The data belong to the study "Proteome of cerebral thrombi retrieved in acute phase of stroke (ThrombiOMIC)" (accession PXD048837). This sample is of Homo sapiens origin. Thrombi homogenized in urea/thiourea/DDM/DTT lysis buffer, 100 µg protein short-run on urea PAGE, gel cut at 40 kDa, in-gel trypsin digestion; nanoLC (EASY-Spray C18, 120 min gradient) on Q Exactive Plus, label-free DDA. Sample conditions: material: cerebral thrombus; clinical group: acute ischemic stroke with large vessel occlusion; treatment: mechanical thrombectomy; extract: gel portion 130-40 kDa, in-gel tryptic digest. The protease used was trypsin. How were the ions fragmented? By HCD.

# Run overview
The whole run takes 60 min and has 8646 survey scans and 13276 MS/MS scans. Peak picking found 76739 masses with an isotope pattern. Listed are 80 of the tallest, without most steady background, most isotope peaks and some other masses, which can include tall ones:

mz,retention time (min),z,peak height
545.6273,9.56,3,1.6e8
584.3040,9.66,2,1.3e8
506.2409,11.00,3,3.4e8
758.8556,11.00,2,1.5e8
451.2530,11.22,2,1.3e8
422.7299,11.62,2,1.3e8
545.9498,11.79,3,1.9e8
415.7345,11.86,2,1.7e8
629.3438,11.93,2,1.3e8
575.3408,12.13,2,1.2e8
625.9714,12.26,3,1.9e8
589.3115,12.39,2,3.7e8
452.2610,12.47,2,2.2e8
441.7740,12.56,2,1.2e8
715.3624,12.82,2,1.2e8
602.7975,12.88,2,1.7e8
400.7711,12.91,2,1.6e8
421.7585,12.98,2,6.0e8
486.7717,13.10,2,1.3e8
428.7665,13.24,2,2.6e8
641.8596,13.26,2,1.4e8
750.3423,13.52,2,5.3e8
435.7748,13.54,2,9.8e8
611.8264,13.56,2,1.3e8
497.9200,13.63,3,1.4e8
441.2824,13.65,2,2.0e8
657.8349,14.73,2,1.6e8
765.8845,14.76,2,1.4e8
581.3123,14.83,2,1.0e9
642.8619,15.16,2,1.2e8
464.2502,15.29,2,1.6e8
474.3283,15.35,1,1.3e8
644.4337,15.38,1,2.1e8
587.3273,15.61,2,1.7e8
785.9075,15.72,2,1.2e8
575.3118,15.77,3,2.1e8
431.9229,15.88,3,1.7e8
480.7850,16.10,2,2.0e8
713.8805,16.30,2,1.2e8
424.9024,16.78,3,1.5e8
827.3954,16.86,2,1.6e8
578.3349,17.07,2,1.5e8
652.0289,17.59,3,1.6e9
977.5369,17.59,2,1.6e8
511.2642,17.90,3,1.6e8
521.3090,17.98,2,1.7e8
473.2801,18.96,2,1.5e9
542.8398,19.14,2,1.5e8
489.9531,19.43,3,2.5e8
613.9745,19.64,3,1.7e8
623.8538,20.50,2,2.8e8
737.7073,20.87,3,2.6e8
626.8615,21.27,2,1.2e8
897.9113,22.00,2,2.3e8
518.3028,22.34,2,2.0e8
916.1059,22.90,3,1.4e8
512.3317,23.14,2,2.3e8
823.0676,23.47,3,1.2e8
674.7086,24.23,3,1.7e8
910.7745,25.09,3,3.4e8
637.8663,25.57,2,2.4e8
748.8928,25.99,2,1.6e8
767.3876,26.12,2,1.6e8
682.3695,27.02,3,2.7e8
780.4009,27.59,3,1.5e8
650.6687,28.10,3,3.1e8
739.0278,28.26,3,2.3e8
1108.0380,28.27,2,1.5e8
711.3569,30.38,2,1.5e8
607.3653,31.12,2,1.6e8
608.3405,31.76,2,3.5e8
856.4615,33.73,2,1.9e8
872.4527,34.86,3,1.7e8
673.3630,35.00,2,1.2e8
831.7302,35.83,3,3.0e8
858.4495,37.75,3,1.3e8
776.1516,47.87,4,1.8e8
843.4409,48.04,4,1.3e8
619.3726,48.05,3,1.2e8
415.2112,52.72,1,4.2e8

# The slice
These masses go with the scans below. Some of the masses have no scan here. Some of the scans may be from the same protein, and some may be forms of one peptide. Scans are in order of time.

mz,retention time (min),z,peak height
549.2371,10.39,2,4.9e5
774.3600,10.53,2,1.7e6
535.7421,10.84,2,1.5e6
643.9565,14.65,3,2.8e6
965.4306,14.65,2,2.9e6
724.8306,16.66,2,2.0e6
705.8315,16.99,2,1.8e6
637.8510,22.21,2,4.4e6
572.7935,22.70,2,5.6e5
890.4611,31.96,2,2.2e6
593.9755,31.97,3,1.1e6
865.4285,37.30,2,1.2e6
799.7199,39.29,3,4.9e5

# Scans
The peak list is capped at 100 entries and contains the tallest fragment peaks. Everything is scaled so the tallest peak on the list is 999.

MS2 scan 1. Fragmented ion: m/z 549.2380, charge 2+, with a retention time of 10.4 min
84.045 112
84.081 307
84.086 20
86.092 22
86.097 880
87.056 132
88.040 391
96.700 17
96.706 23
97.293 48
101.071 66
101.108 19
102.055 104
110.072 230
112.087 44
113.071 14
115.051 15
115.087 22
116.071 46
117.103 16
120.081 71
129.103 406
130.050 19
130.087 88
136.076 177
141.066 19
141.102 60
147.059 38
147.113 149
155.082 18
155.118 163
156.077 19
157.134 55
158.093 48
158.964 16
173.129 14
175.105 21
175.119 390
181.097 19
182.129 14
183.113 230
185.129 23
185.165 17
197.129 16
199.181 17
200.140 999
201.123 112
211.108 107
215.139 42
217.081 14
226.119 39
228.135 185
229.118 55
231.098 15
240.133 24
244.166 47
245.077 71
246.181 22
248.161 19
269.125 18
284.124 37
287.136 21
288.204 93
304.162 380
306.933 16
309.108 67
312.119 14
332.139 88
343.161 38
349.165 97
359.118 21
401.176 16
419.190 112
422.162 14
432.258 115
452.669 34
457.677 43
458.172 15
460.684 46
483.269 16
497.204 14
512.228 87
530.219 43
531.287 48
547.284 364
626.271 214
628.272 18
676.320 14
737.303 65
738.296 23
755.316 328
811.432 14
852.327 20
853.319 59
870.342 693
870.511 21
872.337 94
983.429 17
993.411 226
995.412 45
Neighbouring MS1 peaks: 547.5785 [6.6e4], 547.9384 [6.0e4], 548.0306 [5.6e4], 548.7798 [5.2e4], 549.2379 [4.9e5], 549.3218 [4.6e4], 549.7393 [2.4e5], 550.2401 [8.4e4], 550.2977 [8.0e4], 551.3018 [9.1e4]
What it could be:
  NLDENYC[+71.0371]R (prob. 99%)
Peaks accounted for: 200.140 [a2+], 86.097 [imm(L/I)], 870.342 [y6+], 88.040 [imm(D)], 175.119 [y1+], 755.316 [y5+], 626.271 [y4+], 228.135 [b2+], 136.076 [imm(Y)], 87.056 [a1+], 84.045 [imm(E-H2O)], 201.123 [internal LD-CO], 211.108 [b2-NH3+], 102.055 [imm(E)], 349.165 [y2+], 332.139 [y2-NH3+], 512.228 [y3+], 245.077 [internal DE], 737.303 [y5-H2O+], 853.319 [y6-NH3+], 229.118 [internal LD], 158.093 [y1-NH3+], 112.087 [imm(R-NH3)], 343.161 [b3+], 738.296 [y5-NH3+], 359.118 [internal DEN], 852.327 [y6-H2O+], 983.429 [y7+], 217.081 [internal DE-CO]

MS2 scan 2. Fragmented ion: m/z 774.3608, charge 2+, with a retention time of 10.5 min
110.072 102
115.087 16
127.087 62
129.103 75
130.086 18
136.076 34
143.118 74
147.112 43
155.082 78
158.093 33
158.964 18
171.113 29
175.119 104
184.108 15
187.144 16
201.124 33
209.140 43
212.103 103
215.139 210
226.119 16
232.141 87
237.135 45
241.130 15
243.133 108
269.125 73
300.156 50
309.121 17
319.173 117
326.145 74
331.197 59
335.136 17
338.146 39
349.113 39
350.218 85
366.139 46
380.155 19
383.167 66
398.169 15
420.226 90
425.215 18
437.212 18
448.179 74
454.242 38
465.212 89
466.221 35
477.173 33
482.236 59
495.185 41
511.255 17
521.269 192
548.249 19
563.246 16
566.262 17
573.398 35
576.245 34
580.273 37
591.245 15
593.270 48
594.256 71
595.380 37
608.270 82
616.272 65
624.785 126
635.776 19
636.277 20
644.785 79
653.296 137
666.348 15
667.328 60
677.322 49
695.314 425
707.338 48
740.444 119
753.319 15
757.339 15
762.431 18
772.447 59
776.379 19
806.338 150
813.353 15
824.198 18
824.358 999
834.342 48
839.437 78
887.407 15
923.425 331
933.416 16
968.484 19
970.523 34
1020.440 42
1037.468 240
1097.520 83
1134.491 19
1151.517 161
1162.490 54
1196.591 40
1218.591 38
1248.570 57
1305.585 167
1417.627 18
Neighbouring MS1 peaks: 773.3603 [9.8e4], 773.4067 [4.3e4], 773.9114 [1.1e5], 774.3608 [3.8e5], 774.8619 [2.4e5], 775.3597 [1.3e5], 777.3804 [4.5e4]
What it could be:
  LEGPNNVEC[+71.0371]TTSGR (prob. 99%)
Peaks accounted for: 824.358 [y7+], 695.314 [y6+], 923.425 [y8+], 1037.468 [y9+], 215.139 [a2+], 521.269 [y5+], 1305.585 [y12+], 1151.517 [y10+], 653.296 [y12++], 624.785 [y11++], 319.173 [y3+], 243.133 [b2+], 175.119 [y1+], 212.103 [internal PN], 232.141 [y2+], 608.270 [b6-NH3+], 644.785 [y12-NH3++], 155.082 [internal GP], 326.145 [internal PNN], 269.125 [internal GPN], 383.167 [internal GPNN], 616.272 [y11-NH3++], 127.087 [internal GP-CO], 1248.570 [y11+], 300.156 [b3+], 707.338 [b7-NH3+], 1020.440 [y9-NH3+], 158.093 [y1-NH3+], 1134.491 [y10-NH3+], 425.215 [internal PNNV], 511.255 [b5+], 398.169 [internal EGPN], 184.108 [internal PN-CO]

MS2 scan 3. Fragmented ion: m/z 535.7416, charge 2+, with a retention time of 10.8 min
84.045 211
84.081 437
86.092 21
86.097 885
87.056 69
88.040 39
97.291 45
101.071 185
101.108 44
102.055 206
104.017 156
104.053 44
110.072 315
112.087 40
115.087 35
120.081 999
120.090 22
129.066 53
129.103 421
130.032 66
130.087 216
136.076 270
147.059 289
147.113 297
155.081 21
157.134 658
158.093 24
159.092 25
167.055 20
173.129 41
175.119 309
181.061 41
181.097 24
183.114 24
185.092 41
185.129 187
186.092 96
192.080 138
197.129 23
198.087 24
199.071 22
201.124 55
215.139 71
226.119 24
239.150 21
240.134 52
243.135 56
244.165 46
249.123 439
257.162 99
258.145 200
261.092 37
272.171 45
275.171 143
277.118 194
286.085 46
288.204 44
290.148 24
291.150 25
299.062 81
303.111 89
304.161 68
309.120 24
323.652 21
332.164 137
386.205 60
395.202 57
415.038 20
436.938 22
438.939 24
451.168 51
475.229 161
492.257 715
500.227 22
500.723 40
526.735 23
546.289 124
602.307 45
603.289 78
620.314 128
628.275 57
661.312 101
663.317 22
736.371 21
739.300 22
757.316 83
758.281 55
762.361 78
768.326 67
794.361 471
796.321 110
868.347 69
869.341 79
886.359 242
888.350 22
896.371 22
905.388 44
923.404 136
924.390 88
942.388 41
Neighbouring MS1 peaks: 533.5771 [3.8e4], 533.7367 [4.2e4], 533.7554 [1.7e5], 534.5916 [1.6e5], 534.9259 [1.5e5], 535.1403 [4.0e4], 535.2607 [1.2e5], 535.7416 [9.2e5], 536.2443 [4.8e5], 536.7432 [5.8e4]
What it could be:
  FEC[+71.0371]QPGYR (prob. 99%)
Peaks accounted for: 120.081 [imm(F)], 492.257 [y4+], 794.361 [y6+], 249.123 [a2+], 175.119 [y1+], 136.076 [imm(Y)], 84.045 [imm(E-H2O)], 102.055 [imm(E)], 277.118 [b2+], 101.071 [imm(Q)], 475.229 [y4-NH3+], 923.404 [y7+], 620.314 [y5+], 603.289 [y5-NH3+], 395.202 [y3+], 451.168 [b3+], 905.388 [y7-H2O+], 112.087 [imm(R-NH3)], 158.093 [y1-NH3+], 526.735 [p-H2O++], 896.371 [b7+]

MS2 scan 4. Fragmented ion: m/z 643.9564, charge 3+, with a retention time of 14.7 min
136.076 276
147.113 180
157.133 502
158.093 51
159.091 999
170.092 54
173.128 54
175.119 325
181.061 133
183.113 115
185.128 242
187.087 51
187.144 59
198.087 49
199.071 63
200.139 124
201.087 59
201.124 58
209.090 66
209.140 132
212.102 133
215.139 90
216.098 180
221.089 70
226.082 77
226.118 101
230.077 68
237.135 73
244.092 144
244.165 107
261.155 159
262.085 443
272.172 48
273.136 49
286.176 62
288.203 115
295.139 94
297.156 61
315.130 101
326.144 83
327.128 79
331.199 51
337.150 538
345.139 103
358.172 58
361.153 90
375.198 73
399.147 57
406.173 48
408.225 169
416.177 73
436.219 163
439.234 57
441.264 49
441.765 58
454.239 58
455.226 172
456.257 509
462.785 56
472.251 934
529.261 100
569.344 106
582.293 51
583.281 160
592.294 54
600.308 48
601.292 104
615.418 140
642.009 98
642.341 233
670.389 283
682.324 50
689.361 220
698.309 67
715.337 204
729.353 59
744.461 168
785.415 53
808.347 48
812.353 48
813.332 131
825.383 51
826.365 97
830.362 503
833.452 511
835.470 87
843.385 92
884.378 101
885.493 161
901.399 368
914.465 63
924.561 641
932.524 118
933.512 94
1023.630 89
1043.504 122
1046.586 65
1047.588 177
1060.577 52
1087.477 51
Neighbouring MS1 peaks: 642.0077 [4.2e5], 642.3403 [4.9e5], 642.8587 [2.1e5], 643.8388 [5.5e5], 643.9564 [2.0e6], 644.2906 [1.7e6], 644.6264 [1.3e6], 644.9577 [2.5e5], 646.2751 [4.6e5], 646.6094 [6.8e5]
What it could be:
  ALTNEAENWADNEPNNK (prob. 99%)
Peaks accounted for: 159.091 [imm(W)], 472.251 [y4+], 830.362 [y7+], 157.133 [a2+], 901.399 [y8+], 185.128 [b2+], 715.337 [y6+], 147.113 [y1+], 455.226 [y4-NH3+], 261.155 [y2+], 813.332 [y7-NH3+], 601.292 [y5+], 345.139 [internal TNE], 315.130 [internal NEA], 884.378 [y8-NH3+], 529.261 [b5+], 826.365 [b8-NH3+], 843.385 [b8+], 326.144 [internal PNN], 327.128 [internal TNE-H2O], 416.177 [internal TNEA], 375.198 [y3+], 698.309 [y6-NH3+], 286.176 [b3+], 358.172 [y6++], 454.239 [y4-H2O+], 582.293 [b6-H2O+], 1087.477 [y9+], 812.353 [y7-H2O+]
Further peaks fit a co-eluting peptide: EPQVYTLPPSR, 2+, precursor 643.84. Ions: 175.119 [y1+], 456.257 [y4+], 569.344 [y5+], 670.389 [y6+], 833.452 [y7+], 932.524 [y8+], 1060.577 [y9+]

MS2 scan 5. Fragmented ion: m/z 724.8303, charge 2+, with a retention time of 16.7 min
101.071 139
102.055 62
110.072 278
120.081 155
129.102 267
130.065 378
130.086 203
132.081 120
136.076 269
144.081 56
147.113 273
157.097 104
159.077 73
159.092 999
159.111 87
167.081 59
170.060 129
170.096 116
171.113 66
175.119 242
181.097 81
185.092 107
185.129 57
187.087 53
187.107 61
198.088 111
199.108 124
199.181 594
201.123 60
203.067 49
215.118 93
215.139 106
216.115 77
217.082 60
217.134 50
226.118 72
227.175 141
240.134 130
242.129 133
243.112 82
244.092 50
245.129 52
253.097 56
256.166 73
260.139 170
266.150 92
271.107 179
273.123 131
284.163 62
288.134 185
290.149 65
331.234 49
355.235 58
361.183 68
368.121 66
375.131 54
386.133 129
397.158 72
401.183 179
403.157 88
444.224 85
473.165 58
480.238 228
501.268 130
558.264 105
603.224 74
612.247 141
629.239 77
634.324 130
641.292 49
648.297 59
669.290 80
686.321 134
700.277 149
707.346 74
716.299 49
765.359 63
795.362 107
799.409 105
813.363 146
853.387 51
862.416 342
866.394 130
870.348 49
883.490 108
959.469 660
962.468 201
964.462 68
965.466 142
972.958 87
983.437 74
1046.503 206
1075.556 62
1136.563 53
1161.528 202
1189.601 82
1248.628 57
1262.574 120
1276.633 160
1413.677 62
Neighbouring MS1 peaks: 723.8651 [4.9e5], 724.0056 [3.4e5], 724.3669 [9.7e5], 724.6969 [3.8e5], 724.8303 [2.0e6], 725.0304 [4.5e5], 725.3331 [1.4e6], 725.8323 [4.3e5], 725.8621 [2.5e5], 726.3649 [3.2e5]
What it could be:
  WTDSPPMC[+71.0371]EAIK (prob. 99%)
Peaks accounted for: 159.092 [imm(W)], 959.469 [y8+], 862.416 [y7+], 147.113 [y1+], 129.102 [y1-H2O+], 480.238 [y8++], 1046.503 [y9+], 130.086 [y1-NH3+], 1161.528 [y10+], 288.134 [b2+], 260.139 [a2+], 700.277 [internal PPMC[+71.0371]EA], 634.324 [y5+], 1262.574 [y11+], 403.157 [b3+], 629.239 [internal PPMC[+71.0371]E], 603.224 [internal PMC[+71.0371]EA], 765.359 [y6+], 102.055 [imm(E)], 375.131 [internal C[+71.0371]EA], 331.234 [y3+]

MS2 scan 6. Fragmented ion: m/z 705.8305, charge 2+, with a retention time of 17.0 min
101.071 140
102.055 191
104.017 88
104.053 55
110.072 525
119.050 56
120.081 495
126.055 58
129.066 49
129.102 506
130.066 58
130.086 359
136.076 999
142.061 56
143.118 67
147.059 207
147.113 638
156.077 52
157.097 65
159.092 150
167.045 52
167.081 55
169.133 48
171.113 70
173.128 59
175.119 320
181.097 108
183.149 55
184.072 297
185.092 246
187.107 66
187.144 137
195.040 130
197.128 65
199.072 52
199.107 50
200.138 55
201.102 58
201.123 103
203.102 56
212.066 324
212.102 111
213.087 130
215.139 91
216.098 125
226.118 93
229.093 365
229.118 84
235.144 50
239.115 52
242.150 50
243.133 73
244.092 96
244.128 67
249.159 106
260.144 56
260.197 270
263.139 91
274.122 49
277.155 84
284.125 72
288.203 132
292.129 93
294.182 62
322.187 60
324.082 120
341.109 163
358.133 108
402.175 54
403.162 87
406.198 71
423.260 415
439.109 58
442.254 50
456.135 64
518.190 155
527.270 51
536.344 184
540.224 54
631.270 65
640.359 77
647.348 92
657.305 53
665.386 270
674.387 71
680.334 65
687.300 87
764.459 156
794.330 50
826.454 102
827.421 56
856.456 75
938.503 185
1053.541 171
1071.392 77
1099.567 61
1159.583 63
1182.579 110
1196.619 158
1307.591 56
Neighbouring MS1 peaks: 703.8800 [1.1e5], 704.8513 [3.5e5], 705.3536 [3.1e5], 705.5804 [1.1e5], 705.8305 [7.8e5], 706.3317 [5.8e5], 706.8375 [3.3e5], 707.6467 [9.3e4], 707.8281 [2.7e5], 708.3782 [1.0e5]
What it could be:
  NNEDC[+71.0371]VEIYIK (prob. 99%)
Peaks accounted for: 136.076 [imm(Y)], 147.113 [y1+], 129.102 [y1-H2O+], 423.260 [y3+], 229.093 [b2+], 130.086 [y1-NH3+], 212.066 [b2-NH3+], 260.197 [y2+], 665.386 [y5+], 102.055 [imm(E)], 938.503 [y7+], 536.344 [y4+], 1053.541 [y8+], 341.109 [b3-NH3+], 764.459 [y6+], 518.190 [internal EDC[+71.0371]V], 1182.579 [y9+], 358.133 [b3+], 403.162 [internal C[+71.0371]VE], 406.198 [internal EIY], 456.135 [b4-NH3+], 527.270 [y8++]

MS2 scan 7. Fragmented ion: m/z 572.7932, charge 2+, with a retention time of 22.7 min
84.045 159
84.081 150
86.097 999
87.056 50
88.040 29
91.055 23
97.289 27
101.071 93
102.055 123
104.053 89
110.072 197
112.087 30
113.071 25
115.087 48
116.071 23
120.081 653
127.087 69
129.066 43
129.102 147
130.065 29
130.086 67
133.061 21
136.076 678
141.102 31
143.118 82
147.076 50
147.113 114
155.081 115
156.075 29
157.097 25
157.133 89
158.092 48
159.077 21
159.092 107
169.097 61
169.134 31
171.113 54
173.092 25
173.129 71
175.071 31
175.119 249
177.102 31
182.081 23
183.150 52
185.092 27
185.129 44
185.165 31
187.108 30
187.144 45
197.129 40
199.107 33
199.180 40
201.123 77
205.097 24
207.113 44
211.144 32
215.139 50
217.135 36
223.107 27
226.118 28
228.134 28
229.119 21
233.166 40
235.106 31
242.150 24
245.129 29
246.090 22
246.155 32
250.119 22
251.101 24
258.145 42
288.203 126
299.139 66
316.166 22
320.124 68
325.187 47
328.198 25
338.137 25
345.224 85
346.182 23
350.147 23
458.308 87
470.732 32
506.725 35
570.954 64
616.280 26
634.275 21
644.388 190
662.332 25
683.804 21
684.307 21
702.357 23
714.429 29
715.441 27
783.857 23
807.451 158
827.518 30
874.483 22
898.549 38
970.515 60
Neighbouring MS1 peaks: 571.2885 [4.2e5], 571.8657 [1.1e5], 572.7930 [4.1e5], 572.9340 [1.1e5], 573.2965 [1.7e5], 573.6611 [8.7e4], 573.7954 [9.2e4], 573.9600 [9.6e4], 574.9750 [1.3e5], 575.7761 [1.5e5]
What it could be:
  SSYYWIGIR (prob. 99%)
Peaks accounted for: 86.097 [imm(L/I)], 136.076 [imm(Y)], 175.119 [y1+], 644.388 [y5+], 807.451 [y6+], 288.203 [y2+], 159.092 [imm(W)], 458.308 [y4+], 345.224 [y3+], 320.124 [b3-H2O+], 970.515 [y7+], 147.076 [a2+], 158.092 [y1-NH3+], 175.071 [b2+], 112.087 [imm(R-NH3)], 328.198 [y3-NH3+], 338.137 [b3+]

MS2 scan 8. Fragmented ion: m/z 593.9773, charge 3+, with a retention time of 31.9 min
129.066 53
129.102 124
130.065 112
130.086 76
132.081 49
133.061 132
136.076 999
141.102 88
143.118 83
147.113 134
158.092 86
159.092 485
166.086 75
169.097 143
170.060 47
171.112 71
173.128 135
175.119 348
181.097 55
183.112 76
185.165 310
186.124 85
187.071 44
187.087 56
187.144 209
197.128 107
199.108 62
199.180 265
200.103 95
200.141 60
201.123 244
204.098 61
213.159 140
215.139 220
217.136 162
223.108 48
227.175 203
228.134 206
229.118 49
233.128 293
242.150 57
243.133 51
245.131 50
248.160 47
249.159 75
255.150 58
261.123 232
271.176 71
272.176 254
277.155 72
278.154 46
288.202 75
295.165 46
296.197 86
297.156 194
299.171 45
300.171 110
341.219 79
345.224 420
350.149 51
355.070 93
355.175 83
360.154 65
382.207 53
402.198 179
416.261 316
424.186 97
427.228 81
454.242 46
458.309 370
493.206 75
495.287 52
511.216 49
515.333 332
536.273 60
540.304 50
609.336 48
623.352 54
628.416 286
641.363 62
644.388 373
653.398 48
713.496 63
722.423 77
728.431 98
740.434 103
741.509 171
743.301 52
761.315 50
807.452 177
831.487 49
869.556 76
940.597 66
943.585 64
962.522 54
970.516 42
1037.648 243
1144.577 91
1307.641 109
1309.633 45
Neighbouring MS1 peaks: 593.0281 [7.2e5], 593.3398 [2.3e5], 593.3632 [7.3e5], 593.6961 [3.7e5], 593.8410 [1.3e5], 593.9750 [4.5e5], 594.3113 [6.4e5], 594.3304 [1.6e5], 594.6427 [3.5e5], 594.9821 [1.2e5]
Against scan 7, this peptide measures about 635.34 Da heavier. Recurring here: that scan's y1+, y2+, y3+, y4+, y5+, y6+ and y7+.
What it could be:
  VLPYYSSYYWIGIR (prob. 99%)
Peaks accounted for: 136.076 [imm(Y)], 159.092 [imm(W)], 345.224 [y3+], 644.388 [y5+], 458.309 [y4+], 175.119 [y1+], 185.165 [a2+], 807.452 [y6+], 213.159 [b2+], 1307.641 [y10+], 424.186 [internal PYY], 1144.577 [y9+], 158.092 [y1-NH3+], 288.202 [y2+], 271.176 [y2-NH3+], 761.315 [internal PYYSSY], 511.216 [internal PYYS], 970.516 [y7+]

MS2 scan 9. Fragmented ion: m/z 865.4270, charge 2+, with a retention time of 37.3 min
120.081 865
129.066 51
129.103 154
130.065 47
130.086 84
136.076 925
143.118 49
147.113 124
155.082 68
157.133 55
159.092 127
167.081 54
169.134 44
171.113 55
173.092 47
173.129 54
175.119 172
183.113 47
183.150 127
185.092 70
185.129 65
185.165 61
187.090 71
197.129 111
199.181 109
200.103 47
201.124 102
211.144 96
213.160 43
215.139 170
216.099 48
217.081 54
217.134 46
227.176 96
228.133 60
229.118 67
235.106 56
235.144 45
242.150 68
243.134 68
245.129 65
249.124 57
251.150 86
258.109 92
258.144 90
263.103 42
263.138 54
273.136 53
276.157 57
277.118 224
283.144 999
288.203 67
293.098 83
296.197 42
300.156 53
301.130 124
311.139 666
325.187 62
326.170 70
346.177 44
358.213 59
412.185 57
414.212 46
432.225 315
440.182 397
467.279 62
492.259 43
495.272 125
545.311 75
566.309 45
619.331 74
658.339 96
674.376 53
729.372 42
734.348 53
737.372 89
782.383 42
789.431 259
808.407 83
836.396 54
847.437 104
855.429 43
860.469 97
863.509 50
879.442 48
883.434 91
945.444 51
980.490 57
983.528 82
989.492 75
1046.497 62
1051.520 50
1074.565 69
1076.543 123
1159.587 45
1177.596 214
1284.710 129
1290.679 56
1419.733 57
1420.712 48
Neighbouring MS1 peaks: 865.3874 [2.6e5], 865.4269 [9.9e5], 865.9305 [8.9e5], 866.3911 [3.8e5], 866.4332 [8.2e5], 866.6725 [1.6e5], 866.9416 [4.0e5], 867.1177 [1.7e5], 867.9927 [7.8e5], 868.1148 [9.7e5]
What it could be:
  YFEITSEAPFLHYL (prob. 99%)
Peaks accounted for: 283.144 [a2+], 136.076 [imm(Y)], 120.081 [imm(F)], 311.139 [b2+], 440.182 [b3+], 432.225 [y3+], 789.431 [y6+], 277.118 [internal FE], 1177.596 [y10+], 215.139 [internal IT], 495.272 [internal PFLH], 301.130 [internal HY], 1076.543 [y9+], 197.129 [internal IT-H2O], 860.469 [y7+], 658.339 [internal PFLHY], 251.150 [internal LH], 545.311 [y4+], 243.134 [internal EI], 245.129 [internal PF], 358.213 [internal PFL], 1419.733 [y12+], 249.124 [internal FE-CO], 412.185 [a3+], 1290.679 [y11+], 217.081 [internal SE], 273.136 [internal HY-CO], 217.134 [internal PF-CO], 414.212 [y3-H2O+], 1159.587 [y10-H2O+]

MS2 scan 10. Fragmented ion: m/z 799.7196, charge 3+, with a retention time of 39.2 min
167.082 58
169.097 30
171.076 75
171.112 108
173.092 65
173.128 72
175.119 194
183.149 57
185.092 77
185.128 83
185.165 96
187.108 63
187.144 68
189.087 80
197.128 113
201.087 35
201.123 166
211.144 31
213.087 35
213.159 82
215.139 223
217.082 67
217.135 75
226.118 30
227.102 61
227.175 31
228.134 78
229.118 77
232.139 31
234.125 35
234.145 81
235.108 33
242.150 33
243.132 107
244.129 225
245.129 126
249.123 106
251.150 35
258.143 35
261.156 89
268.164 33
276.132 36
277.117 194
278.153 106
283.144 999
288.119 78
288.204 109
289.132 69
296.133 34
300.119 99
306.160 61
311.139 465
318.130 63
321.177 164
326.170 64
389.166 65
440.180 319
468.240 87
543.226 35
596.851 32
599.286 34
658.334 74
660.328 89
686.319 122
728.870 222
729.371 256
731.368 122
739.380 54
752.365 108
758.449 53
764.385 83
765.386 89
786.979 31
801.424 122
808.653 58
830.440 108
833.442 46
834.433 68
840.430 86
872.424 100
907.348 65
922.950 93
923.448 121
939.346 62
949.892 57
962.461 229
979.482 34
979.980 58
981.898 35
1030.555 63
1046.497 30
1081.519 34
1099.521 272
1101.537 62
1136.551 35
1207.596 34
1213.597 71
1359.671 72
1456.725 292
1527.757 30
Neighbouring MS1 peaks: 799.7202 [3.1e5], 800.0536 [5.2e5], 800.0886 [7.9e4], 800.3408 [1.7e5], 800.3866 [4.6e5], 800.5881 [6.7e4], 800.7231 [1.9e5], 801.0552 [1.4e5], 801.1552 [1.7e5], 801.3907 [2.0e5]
Relative to scan 9, the neutral mass is about 667.30 Da heavier. Shared peaks include that scan's b2+ and b3+. Shifted by that mass: scan 9's y3+ to 1099.521 (y9+ here), y6+ to 1456.725 (y12+ here), y7+ to 1527.757 (y13+ here).
What it could be:
  YFEITSEAPFLHYLSMFSSK (prob. 99%)
Peaks accounted for: 283.144 [a2+], 311.139 [b2+], 440.180 [b3+], 1456.725 [y12+], 1099.521 [y9+], 729.371 [y12++ M+1], 962.461 [y8+], 728.870 [y12++], 321.177 [y3+], 686.319 [y6+], 923.448 [y16++ M+1], 872.424 [y15++], 300.119 [internal TSE-H2O], 922.950 [y16++], 468.240 [y4+], 764.385 [y13++], 234.145 [y2+], 288.119 [internal SEA], 658.334 [internal PFLHY], 1359.671 [y11+], 389.166 [internal TSEA], 318.130 [internal TSE], 979.980 [y17++ M+1], 1081.519 [y9-H2O+], 979.482 [y17++], 599.286 [y5+], 1527.757 [y13+]

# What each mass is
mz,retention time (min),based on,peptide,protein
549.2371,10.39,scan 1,NLDENYC[+71.0371]R,PLG
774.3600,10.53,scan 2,LEGPNNVEC[+71.0371]TTSGR,SELP
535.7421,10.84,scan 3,FEC[+71.0371]QPGYR,SELP
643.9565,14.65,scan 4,ALTNEAENWADNEPNNK,SELP
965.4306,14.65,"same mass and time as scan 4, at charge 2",ALTNEAENWADNEPNNK,SELP
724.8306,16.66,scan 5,WTDSPPMC[+71.0371]EAIK,SELP
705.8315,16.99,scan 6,NNEDC[+71.0371]VEIYIK,SELP
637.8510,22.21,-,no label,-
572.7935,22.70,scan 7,SSYYWIGIR,SELP
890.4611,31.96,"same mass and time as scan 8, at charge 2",VLPYYSSYYWIGIR,SELP
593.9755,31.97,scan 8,VLPYYSSYYWIGIR,SELP
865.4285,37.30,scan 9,YFEITSEAPFLHYL,CORO1A
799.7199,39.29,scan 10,YFEITSEAPFLHYLSMFSSK,CORO1A

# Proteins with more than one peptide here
- Scans 2, 3, 4, 5, 6, 7 and 8: 7 peptides of P-selectin (SELP, P16109). These scans cover residues 82-95, 109-125, 127-137, 352-359, 560-571 and 608-621 of its 830 residues.
- Scans 9 and 10: 2 peptides of Coronin-1A (CORO1A, P31146). These scans cover residues 294-313 of its 461 residues.